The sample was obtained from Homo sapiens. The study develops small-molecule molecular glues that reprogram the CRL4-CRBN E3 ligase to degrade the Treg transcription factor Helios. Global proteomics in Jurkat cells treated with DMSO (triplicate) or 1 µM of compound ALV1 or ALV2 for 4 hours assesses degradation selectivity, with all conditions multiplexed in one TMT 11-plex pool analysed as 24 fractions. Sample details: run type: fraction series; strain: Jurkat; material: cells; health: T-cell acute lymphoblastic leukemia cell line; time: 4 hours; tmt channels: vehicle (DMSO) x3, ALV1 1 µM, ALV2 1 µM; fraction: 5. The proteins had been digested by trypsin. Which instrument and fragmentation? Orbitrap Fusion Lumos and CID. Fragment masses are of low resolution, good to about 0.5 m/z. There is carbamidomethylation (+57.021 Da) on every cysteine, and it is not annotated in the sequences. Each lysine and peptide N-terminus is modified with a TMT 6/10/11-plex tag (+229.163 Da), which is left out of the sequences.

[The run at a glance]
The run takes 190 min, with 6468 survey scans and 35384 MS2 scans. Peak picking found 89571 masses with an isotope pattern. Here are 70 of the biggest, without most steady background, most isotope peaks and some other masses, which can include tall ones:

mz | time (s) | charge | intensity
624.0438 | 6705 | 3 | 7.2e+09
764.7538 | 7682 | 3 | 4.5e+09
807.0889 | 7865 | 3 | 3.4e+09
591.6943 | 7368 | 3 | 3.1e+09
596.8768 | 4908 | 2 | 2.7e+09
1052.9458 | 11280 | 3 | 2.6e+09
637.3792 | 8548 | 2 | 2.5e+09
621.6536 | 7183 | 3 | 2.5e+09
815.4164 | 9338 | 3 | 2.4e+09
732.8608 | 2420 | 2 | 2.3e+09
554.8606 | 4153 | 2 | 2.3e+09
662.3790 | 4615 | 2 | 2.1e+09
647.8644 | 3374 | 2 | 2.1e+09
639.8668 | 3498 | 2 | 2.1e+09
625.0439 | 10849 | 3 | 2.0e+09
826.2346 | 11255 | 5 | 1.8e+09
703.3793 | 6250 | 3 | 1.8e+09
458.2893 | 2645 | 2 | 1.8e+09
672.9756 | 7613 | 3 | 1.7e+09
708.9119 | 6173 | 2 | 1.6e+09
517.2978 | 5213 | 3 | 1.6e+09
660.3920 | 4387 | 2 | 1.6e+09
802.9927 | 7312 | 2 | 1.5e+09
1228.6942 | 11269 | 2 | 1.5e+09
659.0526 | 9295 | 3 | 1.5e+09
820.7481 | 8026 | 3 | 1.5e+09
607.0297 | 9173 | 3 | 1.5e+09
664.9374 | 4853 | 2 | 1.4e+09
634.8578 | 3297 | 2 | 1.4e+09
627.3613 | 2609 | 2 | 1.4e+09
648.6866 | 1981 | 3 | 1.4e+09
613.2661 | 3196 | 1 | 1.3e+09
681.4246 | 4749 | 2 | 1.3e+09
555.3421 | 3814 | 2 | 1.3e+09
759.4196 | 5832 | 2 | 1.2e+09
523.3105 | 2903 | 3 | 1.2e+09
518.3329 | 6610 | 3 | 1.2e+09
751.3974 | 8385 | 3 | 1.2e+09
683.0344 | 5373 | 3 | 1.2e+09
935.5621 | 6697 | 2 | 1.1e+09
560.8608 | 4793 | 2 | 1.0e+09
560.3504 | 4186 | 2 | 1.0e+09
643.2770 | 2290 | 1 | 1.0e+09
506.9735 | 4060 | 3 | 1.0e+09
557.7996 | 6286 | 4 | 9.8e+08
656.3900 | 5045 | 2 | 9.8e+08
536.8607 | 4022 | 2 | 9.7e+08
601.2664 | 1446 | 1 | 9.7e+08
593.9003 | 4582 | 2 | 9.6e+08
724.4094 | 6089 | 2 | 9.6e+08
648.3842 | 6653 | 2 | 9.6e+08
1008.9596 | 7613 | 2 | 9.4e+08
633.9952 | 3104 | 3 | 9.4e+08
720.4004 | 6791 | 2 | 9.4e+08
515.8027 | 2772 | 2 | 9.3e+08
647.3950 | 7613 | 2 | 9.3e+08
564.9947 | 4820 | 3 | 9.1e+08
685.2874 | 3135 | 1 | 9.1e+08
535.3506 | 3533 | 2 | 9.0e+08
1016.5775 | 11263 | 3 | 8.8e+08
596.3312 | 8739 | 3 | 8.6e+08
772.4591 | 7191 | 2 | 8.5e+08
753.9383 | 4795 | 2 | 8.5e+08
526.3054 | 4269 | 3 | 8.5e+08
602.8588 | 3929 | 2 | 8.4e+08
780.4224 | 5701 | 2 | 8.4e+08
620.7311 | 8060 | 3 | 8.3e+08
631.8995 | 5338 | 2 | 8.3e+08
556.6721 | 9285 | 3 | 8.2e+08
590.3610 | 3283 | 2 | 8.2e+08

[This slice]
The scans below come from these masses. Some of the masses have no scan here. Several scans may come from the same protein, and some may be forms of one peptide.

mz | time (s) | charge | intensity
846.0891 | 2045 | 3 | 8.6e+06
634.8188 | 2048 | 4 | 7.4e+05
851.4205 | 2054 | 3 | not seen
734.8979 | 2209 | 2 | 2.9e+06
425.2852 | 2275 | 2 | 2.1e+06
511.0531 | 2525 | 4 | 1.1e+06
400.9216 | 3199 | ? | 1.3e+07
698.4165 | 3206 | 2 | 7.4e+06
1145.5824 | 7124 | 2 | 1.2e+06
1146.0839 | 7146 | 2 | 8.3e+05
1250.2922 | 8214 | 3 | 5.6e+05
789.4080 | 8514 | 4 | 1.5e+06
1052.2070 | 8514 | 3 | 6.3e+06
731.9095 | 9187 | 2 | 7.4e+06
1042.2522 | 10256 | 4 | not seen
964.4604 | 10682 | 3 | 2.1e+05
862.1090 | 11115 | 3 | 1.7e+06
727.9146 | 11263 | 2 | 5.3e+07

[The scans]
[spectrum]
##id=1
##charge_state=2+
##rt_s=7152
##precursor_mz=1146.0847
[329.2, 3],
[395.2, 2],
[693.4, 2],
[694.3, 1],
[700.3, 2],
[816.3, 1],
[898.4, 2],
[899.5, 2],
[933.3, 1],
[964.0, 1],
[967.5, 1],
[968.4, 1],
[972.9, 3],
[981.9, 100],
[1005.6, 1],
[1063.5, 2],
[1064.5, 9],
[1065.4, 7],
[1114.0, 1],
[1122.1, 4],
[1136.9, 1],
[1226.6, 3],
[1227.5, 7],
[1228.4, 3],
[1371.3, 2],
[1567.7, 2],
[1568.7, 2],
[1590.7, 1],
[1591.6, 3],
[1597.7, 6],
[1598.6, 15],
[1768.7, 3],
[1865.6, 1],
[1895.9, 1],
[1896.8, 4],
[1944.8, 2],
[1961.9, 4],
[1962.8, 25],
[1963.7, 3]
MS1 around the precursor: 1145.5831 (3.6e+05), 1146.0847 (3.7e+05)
Fragment assignments: 981.9 y19++; 1064.5 y10; 1227.5 y11; 1065.4 y10 13C; 1597.7 y15; 1961.9 y19; 1228.4 y11 13C; 1226.6 b10; 329.2 b1; 1944.8 y19-NH3; 693.4 b5; 395.2 y3; 1895.9 b17; 967.5 y9; 694.3 b5 13C
Suggested sequence: VPPGLPSSVYPPSSGEDYGR isolated at M+1 (90%)
Protein: Transcription factor E2-alpha (TCF3, P15923)

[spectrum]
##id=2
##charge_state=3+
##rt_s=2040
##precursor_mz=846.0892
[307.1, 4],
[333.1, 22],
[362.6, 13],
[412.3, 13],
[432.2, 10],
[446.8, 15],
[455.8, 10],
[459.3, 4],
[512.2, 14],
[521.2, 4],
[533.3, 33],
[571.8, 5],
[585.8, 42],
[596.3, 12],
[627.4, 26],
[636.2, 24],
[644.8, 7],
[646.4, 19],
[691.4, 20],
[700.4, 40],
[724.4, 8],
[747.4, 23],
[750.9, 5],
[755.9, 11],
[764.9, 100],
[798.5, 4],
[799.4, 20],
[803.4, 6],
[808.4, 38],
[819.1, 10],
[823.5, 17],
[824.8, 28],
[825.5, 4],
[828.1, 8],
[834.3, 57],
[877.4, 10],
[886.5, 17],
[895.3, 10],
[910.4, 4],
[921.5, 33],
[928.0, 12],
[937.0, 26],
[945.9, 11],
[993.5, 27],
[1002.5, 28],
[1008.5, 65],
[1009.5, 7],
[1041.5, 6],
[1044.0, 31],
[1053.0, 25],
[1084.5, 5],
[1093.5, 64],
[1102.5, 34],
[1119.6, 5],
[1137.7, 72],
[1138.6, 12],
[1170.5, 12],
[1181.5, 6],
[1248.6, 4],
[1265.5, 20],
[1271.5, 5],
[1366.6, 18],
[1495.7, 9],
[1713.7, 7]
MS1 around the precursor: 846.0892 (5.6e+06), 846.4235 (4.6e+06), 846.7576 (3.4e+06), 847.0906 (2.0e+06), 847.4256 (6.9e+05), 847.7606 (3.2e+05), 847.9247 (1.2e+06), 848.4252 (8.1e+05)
Fragment assignments: 764.9 b12++; 1137.7 y11; 1008.5 y10; 1093.5 b19-H2O++; 834.3 y8; 585.8 b9++; 700.4 b11++; 808.4 b13++; 1102.5 b19++; 921.5 y9; 533.3 y5; 1044.0 b18-H2O++; 1002.5 b17++; 993.5 b17-H2O++; 937.0 b16-H2O++; 1053.0 b18++; 636.2 b10++; 747.4 y7; 333.1 y3; 1265.5 y12; 691.4 b11-H2O++; 799.4 b13-H2O++; 646.4 y6; 1366.6 y13; 886.5 b15-H2O++; 823.5 b6; 362.6 b5++; 412.3 b6++; 1138.6 y11 13C; 1170.5 b9; 596.3 b4; 945.9 b16++; 755.9 b12-H2O++; 432.2 y4; 895.3 b15++; 455.8 b7++; 1495.7 y14; 724.4 b5; 1713.7 y16; 1009.5 y10 13C; 1041.5 b8; 1181.5 b21++; 1119.6 y11-H2O; 1271.5 b10; 521.2 b8++; 910.4 b7; 1248.6 y12-NH3; 459.3 b3
Suggested sequence: AGTHQVSMETQESSSTLTVASR (99%)
Protein: A-kinase anchor protein 10, mitochondrial (AKAP10, O43572)

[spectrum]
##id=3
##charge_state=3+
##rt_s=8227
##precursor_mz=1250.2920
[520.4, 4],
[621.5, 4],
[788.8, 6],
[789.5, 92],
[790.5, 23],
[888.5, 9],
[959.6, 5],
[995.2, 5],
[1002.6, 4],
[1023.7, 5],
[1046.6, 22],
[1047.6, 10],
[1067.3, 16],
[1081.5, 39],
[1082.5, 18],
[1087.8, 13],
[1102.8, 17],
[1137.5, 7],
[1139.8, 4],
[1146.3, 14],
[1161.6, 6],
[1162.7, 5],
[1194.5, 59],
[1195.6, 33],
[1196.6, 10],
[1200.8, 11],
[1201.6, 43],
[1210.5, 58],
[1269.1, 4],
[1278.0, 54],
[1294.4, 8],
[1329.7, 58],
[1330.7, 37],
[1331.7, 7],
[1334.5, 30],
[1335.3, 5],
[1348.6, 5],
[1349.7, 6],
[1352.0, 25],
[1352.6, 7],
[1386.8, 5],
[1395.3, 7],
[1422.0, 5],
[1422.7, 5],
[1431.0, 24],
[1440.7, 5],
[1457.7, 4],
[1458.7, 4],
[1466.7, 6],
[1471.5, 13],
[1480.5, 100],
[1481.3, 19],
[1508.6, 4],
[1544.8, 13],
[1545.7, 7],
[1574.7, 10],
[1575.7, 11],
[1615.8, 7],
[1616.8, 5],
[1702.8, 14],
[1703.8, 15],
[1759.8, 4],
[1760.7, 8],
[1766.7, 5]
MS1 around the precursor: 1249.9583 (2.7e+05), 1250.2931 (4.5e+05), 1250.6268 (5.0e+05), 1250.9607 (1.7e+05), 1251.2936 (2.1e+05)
Fragment assignments: 1480.5 b27++; 789.5 y6; 1194.5 b8; 1329.7 y12; 1210.5 b21++; 1278.0 y25++; 1201.6 b21-H2O++ or b21-NH3++; 1081.5 b7; 1330.7 y12 13C; 1195.6 b8 13C; 1334.5 y26++; 1352.0 b24++; 1431.0 b26++; 790.5 y6 13C; 1046.6 y9; 1082.5 b7 13C; 1102.8 b19++; 1067.3 b18++; 1703.8 b14 13C; 1702.8 b14; 1146.3 b20++; 1544.8 y14; 1087.8 y21++; 1471.5 b27-H2O++ or b27-NH3++; 1575.7 b12 13C; 1200.8 y23++; 1047.6 y9 13C; 1574.7 b12; 888.5 y7; 1294.4 b23++; 1545.7 y14 13C; 1615.8 y15; 1395.3 b25++; 1161.6 y10; 1349.7 b10 13C; 1440.7 y13-NH3; 1348.6 b10; 959.6 y8; 1616.8 y15 13C; 995.2 y18++; 1162.7 y10 13C; 1023.7 y19++; 1458.7 y13 13C; 1759.8 b15; 621.5 y4; 1457.7 y13; 1002.6 b17++; 520.4 y3
Suggested sequence: FHTSTYDLPGPEGAGPFEASQPADSAVPATSGK isolated at M+1 (98%)
Protein: Microtubule-associated protein 1A (MAP1A, P78559)

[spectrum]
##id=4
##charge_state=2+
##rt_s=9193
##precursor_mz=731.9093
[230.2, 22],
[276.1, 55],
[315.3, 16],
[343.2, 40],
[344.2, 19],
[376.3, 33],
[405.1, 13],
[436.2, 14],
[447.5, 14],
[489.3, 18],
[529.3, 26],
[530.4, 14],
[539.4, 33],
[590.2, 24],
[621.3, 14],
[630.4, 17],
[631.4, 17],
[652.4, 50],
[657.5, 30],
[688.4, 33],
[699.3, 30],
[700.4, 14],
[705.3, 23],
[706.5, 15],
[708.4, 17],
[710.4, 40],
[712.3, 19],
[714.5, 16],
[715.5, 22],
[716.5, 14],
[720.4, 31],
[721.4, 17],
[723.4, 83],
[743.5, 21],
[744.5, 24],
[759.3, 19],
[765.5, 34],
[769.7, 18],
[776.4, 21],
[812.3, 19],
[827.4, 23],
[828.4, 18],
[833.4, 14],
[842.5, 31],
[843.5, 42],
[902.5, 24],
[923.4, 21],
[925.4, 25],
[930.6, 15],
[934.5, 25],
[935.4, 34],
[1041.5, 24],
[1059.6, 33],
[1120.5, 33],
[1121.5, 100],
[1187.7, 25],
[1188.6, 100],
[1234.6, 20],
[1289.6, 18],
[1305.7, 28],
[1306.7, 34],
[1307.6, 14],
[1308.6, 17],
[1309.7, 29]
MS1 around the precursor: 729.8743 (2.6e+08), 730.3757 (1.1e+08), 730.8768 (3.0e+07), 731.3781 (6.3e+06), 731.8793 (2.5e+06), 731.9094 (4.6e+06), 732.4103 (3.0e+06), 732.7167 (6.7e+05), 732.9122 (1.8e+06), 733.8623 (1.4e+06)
Fragment assignments: 723.4 parent-H2O++; 276.1 y2; 343.2 b1; 1120.5 y9; 842.5 b5; 720.4 y6; 529.3 b2; 934.5 y8; 1187.7 b8; 715.5 a4; 743.5 b4; 630.4 b3; 721.4 y6 13C; 315.3 a1; 621.3 y5; 833.4 y7; 405.1 y3
Suggested sequence: LWTLVSEQ[Deamidated]TR (60%)
Protein: Large ribosomal subunit protein uL15 (RPL27A, P46776), if the peptide is right

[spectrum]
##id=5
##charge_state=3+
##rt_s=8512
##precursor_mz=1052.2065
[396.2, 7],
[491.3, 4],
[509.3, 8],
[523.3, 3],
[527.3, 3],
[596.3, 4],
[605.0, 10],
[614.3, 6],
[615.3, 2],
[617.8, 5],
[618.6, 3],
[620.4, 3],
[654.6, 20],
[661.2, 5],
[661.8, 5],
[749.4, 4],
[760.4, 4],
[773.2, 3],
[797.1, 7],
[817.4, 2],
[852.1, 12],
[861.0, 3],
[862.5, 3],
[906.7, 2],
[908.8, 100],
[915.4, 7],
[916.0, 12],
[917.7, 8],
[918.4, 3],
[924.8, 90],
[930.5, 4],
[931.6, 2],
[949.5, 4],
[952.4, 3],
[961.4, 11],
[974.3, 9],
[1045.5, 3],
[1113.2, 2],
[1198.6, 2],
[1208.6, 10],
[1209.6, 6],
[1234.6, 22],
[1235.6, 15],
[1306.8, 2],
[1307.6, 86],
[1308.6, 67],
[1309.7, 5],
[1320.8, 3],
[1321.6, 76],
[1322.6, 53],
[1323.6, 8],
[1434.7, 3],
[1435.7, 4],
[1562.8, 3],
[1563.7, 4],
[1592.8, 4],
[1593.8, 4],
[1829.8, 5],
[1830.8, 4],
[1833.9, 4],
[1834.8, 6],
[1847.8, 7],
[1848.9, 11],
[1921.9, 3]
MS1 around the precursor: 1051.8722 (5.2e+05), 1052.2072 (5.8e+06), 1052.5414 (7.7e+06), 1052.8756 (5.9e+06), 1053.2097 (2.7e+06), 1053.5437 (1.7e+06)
Fragment assignments: 908.8 b16-H2O++; 924.8 y16++; 1307.6 b10; 1321.6 y10; 1308.6 b10 13C; 1322.6 y10 13C; 1234.6 y9; 654.6 b10++; 1235.6 y9 13C; 852.1 b15-H2O++; 961.4 b17++; 605.0 b9++; 1208.6 b9; 974.3 y17++; 917.7 b16++; 797.1 y13++; 1847.8 y16; 614.3 b4-H2O; 1209.6 b9 13C; 617.8 y9++; 930.5 b7; 1593.8 y13 13C; 1833.9 b16; 749.4 y4; 491.3 y2; 949.5 y6; 760.4 b5; 1592.8 y13; 862.5 y5; 620.4 y3; 861.0 b15++; 1434.7 y11; 1562.8 b13; 1045.5 b8; 1113.2 y19++; 817.4 b6; 1198.6 y21++; 615.3 b4-H2O 13C
Suggested sequence: TEATQGLDYVPSAGTISPTSSLEEDK (99%)
Protein: Microtubule-associated protein 1A (MAP1A, P78559)

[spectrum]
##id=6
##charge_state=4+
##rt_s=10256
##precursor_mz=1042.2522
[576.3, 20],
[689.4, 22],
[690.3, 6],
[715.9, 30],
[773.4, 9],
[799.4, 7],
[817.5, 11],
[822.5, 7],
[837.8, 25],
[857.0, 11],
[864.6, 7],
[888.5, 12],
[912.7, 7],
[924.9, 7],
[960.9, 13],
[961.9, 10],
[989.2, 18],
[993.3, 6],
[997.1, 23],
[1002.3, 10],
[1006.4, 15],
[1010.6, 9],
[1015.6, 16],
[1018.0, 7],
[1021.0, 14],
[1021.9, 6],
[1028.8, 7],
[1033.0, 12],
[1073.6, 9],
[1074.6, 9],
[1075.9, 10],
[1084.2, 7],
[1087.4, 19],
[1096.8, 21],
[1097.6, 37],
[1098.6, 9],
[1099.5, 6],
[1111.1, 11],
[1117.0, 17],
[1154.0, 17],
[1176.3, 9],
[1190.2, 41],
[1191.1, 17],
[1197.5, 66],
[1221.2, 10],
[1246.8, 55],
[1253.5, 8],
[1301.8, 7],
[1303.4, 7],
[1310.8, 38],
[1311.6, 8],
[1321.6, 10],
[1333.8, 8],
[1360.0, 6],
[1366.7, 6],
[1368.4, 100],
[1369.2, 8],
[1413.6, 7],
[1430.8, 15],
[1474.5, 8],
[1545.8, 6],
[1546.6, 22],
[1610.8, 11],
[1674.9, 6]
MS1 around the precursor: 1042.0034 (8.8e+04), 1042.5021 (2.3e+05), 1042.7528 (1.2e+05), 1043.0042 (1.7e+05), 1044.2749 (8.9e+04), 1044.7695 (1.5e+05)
Fragment assignments: 1368.4 b24++; 1197.5 y32+++; 1246.8 b22++; 1190.2 b21++; 1310.8 b23++; 715.9 y11++; 997.1 b18++; 689.4 y4 or b5; 1546.6 b28++; 1096.8 b20++; 576.3 y3; 1087.4 y17++ or y28-H2O+++; 1430.8 y11; 888.5 y6 or b7; 817.5 y5; 1321.6 y21++; 1074.6 y7; 773.4 y12++; 1474.5 b26++; 1333.8 y10; 799.4 y5-H2O; 1301.8 b23-H2O++; 1674.9 b30++; 1545.8 y12
Suggested sequence: M[Oxidation]VVGGAQAGDAGTYHCTAAEWIQDPDGSWAQIAEK isolated at M+1 (95%)
Protein: Immunoglobulin superfamily member 8 (IGSF8, Q969P0)

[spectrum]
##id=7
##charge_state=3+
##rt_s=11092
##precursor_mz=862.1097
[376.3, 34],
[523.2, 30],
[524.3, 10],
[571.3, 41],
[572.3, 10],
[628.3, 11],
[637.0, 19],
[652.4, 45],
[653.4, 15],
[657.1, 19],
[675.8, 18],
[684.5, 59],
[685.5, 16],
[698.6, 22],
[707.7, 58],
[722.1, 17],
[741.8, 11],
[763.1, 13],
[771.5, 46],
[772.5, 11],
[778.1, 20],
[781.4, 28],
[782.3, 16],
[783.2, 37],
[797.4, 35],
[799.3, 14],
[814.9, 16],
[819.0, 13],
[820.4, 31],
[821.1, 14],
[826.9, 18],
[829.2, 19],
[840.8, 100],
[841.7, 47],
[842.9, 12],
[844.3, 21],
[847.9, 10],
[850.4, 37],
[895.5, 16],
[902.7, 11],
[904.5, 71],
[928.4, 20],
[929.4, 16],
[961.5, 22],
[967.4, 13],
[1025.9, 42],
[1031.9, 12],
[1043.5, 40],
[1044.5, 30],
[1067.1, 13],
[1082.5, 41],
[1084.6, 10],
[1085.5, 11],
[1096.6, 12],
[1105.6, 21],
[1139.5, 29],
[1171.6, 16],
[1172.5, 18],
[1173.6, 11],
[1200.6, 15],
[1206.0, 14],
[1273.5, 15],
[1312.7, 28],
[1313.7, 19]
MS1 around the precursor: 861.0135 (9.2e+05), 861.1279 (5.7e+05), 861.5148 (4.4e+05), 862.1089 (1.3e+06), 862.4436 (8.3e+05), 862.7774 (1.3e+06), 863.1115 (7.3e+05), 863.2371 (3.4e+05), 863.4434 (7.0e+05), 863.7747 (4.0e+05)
Fragment assignments: 684.5 b4; 707.7 b11++; 771.5 b5 or b12++; 652.4 y3; 571.3 b3; 1043.5 y6; 376.3 y1; 1044.5 y6 13C; 523.2 y2; 1312.7 b10; 781.4 y4; 698.6 b11-H2O++; 928.4 y5; 657.1 b10++; 637.0 y8++; 1313.7 b10 13C; 829.2 b13++; 782.3 y4 13C; 1171.6 y7; 685.5 b4 13C; 653.4 y3 13C; 967.4 b15++; 902.7 b14++; 572.3 b3 13C; 524.3 y2 13C; 1084.6 b8
Suggested sequence: ELVLSSPEDLTQDFEEM[Oxidation]K (99%)
Protein: Microtubule-associated protein 1A (MAP1A, P78559)

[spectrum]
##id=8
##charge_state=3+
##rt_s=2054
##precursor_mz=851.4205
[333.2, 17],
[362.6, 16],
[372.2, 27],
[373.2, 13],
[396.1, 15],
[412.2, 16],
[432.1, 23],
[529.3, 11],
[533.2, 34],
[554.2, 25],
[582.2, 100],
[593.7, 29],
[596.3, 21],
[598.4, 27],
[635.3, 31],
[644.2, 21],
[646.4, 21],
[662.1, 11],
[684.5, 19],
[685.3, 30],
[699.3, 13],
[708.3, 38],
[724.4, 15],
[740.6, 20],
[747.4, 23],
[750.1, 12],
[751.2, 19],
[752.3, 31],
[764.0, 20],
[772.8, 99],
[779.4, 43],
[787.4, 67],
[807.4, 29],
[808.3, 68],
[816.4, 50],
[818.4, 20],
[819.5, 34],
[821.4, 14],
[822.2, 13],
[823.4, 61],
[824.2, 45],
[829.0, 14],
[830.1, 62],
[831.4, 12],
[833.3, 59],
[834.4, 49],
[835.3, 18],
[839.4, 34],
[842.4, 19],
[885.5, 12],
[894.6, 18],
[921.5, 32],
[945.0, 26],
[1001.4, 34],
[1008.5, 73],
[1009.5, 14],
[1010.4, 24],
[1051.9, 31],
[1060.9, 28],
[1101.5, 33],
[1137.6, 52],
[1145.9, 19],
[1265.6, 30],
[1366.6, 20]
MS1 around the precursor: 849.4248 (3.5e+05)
Compared with scan 2, the neutral mass is about 15.99 Da heavier. Recurring here: scan 2's y5, y6, y7, y9, y10, y11, y12 and y13. Shifted by that mass, divided by the ion's charge: scan 2's b8++ to 529.3, b9++ to 593.7, b11++ to 708.3, b12++ to 772.8, b13++ to 816.4.
Fragment assignments: 772.8 b12++; 1008.5 y10; 823.4 b6; 1137.6 y11; 816.4 b13++; 708.3 b11++; 533.2 y5; 1101.5 b19-H2O++; 921.5 y9; 1265.6 y12; 807.4 b13-H2O++; 593.7 b9++; 1060.9 b18++; 945.0 b16-H2O++; 1010.4 b17++; 432.1 y4; 747.4 y7; 596.3 b4; 646.4 y6; 764.0 b12-H2O++; 1366.6 y13; 1145.9 b20++; 894.6 b15-H2O++; 333.2 y3; 412.2 b6++; 724.4 b5; 1009.5 y10 13C; 529.3 b8++
Suggested sequence: AGTHQVSM[Oxidation]ETQESSSTLTVASR (99%)
Protein: A-kinase anchor protein 10, mitochondrial (AKAP10, O43572)

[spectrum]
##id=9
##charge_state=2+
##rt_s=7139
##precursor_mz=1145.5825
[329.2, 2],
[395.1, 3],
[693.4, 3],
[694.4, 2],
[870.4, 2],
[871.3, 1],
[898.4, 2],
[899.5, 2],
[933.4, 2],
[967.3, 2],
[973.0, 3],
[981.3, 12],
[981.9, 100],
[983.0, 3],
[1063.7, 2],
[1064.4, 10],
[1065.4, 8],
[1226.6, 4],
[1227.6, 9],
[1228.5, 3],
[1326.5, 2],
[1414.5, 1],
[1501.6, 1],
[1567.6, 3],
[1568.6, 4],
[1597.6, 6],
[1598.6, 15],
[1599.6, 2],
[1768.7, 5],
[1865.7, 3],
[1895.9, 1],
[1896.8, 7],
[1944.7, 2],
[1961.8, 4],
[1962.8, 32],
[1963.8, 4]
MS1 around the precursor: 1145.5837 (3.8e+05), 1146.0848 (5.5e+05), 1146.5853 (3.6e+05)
Fragment assignments: 981.9 y19++; 1064.4 y10; 1227.6 y11; 1065.4 y10 13C; 1597.6 y15; 1961.8 y19; 1226.6 b10; 395.1 y3; 1228.5 y11 13C; 693.4 b5; 1063.7 b9; 1944.7 y19-NH3; 329.2 b1; 967.3 y9; 870.4 y8; 1326.5 y12; 1895.9 b17
Suggested sequence: VPPGLPSSVYPPSSGEDYGR (90%)
Protein: Transcription factor E2-alpha (TCF3, P15923)

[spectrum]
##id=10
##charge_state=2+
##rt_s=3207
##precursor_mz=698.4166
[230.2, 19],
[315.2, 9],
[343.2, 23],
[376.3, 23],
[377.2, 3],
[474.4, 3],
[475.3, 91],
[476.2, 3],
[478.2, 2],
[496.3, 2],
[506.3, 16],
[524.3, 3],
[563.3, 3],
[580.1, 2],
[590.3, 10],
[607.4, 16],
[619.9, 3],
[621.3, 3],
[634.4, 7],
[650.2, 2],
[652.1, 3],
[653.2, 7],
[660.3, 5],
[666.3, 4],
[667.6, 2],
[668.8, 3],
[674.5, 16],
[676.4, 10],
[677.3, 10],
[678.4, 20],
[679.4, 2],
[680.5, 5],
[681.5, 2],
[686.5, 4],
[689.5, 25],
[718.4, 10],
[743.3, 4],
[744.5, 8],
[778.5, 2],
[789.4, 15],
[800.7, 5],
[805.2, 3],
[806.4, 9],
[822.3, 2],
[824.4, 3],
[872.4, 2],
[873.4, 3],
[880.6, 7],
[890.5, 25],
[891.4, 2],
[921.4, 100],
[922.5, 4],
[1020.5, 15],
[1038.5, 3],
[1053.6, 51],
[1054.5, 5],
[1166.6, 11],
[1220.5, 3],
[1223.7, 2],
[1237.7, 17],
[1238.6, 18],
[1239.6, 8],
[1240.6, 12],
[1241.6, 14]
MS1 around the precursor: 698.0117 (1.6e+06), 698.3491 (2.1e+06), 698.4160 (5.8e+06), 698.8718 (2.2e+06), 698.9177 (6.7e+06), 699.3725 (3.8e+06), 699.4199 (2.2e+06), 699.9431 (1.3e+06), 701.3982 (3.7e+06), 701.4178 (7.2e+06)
Fragment assignments: 921.4 b6; 475.3 y2; 1053.6 y7; 689.5 parent-H2O++; 890.5 y6; 343.2 b1; 376.3 y1; 678.4 b4; 506.3 b2; 607.4 b3; 789.4 y5; 1020.5 b7; 590.3 y3; 718.4 y4; 315.2 a1; 806.4 b5; 660.3 b4-H2O; 1054.5 y7 13C; 922.5 b6 13C; 377.2 y1 13C; 476.2 y2 13C; 873.4 y6-NH3; 778.5 a5; 679.4 b4 13C; 478.2 a2; 891.4 y6 13C; 872.4 y6-H2O
Suggested sequence: IYTAQDVK (99%)
Protein: Beta-hexosaminidase subunit alpha (HEXA, P06865)

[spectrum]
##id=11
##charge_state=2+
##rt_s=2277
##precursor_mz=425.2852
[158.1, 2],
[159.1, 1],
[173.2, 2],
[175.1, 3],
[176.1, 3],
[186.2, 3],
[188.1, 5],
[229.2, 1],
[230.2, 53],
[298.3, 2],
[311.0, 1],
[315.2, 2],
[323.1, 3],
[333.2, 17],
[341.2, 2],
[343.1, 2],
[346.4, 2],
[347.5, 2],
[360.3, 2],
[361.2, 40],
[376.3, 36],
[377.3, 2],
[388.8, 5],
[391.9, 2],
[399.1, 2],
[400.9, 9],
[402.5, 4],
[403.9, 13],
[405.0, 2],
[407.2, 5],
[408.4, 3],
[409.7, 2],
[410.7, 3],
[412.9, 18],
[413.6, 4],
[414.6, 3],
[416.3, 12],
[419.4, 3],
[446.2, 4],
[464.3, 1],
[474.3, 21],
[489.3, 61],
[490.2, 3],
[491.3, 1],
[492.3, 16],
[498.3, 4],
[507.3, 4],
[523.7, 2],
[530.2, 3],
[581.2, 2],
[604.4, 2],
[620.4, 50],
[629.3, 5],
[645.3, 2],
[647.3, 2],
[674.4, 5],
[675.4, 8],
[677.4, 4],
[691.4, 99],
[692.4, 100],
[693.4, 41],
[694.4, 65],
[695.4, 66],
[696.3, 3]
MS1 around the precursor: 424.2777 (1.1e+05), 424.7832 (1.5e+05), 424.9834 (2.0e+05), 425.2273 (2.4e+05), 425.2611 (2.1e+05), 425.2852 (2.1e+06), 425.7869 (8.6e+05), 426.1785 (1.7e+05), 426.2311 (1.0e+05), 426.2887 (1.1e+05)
Fragment assignments: -
Suggested sequence: none found

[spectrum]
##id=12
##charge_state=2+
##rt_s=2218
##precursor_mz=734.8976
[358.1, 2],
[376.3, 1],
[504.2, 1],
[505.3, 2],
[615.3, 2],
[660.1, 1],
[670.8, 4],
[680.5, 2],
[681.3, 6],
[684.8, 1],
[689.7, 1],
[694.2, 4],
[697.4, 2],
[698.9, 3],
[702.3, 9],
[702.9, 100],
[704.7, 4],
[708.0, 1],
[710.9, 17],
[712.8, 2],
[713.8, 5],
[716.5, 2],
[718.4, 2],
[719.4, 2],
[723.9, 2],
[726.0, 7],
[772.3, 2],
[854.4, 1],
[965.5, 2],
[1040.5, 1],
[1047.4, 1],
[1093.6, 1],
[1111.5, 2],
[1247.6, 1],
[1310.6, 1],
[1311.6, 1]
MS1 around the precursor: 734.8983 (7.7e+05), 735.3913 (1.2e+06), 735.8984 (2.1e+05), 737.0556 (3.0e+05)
Fragment assignments: 726.0 parent-H2O++; 1111.5 y7
Suggested sequence: QAWTTM[Oxidation]EK (90%)
Protein: A-kinase anchor protein 10, mitochondrial (AKAP10, O43572)

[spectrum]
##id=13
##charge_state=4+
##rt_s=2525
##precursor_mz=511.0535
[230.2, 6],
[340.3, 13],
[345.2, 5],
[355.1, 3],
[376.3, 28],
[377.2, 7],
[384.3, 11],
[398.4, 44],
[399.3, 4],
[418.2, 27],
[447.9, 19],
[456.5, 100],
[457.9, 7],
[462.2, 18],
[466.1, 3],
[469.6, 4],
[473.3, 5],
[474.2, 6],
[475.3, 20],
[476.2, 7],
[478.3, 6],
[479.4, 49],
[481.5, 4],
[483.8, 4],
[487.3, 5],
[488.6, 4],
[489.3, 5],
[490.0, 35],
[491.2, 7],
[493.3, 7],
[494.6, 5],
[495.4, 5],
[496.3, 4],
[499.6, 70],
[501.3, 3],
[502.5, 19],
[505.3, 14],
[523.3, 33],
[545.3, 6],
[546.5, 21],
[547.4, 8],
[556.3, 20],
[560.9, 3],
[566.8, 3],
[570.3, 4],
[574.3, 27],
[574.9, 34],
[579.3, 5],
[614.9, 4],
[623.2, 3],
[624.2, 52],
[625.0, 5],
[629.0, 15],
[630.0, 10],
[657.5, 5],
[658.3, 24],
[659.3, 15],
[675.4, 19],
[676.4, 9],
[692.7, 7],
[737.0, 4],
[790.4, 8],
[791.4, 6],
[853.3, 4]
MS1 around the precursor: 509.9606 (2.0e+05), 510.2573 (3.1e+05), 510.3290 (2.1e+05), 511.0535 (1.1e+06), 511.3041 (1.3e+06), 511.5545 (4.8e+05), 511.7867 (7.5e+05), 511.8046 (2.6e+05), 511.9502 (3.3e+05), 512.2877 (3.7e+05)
Fragment assignments: 456.5 b8+++; 499.6 y9+++ or b9+++; 624.2 y7++; 398.4 b5++; 523.3 y10+++ or b10+++; 376.3 y1; 574.3 y6++; 418.2 b7+++; 658.3 b4; 546.5 y3; 556.3 b11+++; 475.3 y2; 447.9 b6++; 675.4 y4; 462.2 y8+++; 676.4 y4 13C; 790.4 y5; 547.4 y3 13C; 476.2 y2 13C; 377.2 y1 13C; 545.3 b3; 474.2 b2; 345.2 b1
Suggested sequence: DEALHVKN[Deamidated]EAVK (98%)
Protein: Microtubule-associated protein 1A (MAP1A, P78559)

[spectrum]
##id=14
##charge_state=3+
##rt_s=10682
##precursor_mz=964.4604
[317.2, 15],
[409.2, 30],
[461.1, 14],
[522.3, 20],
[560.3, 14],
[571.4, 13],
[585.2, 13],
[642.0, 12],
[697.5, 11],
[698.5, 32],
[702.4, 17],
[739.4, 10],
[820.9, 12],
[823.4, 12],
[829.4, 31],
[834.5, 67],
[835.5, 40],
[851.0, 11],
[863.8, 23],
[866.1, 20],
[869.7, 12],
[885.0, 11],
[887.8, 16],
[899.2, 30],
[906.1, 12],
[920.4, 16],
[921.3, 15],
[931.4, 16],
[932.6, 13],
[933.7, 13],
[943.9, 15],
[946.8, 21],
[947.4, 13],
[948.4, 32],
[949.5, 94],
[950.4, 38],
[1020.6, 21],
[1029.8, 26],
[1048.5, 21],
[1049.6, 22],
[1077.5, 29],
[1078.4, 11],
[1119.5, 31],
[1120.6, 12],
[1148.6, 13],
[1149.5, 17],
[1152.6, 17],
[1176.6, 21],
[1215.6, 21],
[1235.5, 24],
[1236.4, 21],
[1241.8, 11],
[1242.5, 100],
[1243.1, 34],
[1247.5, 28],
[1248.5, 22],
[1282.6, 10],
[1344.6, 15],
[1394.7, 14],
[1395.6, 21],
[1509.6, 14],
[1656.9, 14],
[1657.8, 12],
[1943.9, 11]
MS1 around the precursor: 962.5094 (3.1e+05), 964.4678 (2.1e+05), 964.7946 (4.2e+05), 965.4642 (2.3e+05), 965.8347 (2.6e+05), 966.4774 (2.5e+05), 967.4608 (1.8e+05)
Fragment assignments: 1242.5 b21++; 949.5 y8; 834.5 y7; 835.5 y7 13C; 950.4 y8 13C; 1119.5 b9; 409.2 y3; 1077.5 y9; 1247.5 b10; 1029.8 b17++; 1235.5 y11; 1248.5 b10 13C; 1176.6 b20-H2O++; 1020.6 b17-H2O++; 1048.5 b8; 1236.4 y11 13C; 522.3 y4; 702.4 b5; 931.4 y8-H2O; 920.4 b7; 317.2 b1; 1656.9 b13; 1509.6 b12; 1394.7 b11; 560.3 b9++; 1148.6 y10; 1657.8 b13 13C; 823.4 y14++; 1120.6 b9 13C; 1078.4 y9 13C
Suggested sequence: SPGACFAQAQFDFSAQDPSQLSFR (99%)
Protein: GRB2-related adapter protein (GRAP, Q13588)

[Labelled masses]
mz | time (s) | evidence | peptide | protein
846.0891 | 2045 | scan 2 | AGTHQVSMETQESSSTLTVASR | AKAP10
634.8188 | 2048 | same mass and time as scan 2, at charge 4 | AGTHQVSMETQESSSTLTVASR | AKAP10
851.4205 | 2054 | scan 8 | AGTHQVSM[Oxidation]ETQESSSTLTVASR | AKAP10
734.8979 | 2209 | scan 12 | QAWTTM[Oxidation]EK | AKAP10
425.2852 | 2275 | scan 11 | unknown | -
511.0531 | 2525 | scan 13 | DEALHVKN[Deamidated]EAVK | MAP1A
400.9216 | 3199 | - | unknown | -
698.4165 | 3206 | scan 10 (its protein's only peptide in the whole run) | IYTAQDVK | HEXA (rests on one peptide)
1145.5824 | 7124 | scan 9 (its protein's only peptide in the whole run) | VPPGLPSSVYPPSSGEDYGR | TCF3 (rests on one peptide)
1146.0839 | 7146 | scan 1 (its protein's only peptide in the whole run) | VPPGLPSSVYPPSSGEDYGR isolated at M+1 | TCF3 (rests on one peptide)
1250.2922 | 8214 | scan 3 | FHTSTYDLPGPEGAGPFEASQPADSAVPATSGK isolated at M+1 | MAP1A
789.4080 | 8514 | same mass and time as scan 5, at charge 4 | TEATQGLDYVPSAGTISPTSSLEEDK | MAP1A
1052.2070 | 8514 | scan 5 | TEATQGLDYVPSAGTISPTSSLEEDK | MAP1A
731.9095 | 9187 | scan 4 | LWTLVSEQ[Deamidated]TR (uncertain) | RPL27A, if the peptide is right
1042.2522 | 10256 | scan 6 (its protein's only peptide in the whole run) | M[Oxidation]VVGGAQAGDAGTYHCTAAEWIQDPDGSWAQIAEK isolated at M+1 | IGSF8 (rests on one peptide)
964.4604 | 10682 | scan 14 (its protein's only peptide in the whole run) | SPGACFAQAQFDFSAQDPSQLSFR | GRAP (rests on one peptide)
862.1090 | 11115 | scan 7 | ELVLSSPEDLTQDFEEM[Oxidation]K | MAP1A
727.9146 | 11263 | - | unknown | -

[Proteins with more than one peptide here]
- Scans 2, 8 and 12: 2 peptides of A-kinase anchor protein 10, mitochondrial (AKAP10, O43572). These scans cover residues 255-276 and 482-489 of its 662 residues.
- Scans 3, 5, 7 and 13: 4 peptides of Microtubule-associated protein 1A (MAP1A, P78559). These scans cover residues 522-539, 768-800, 880-905 and 1391-1402 of its 2803 residues.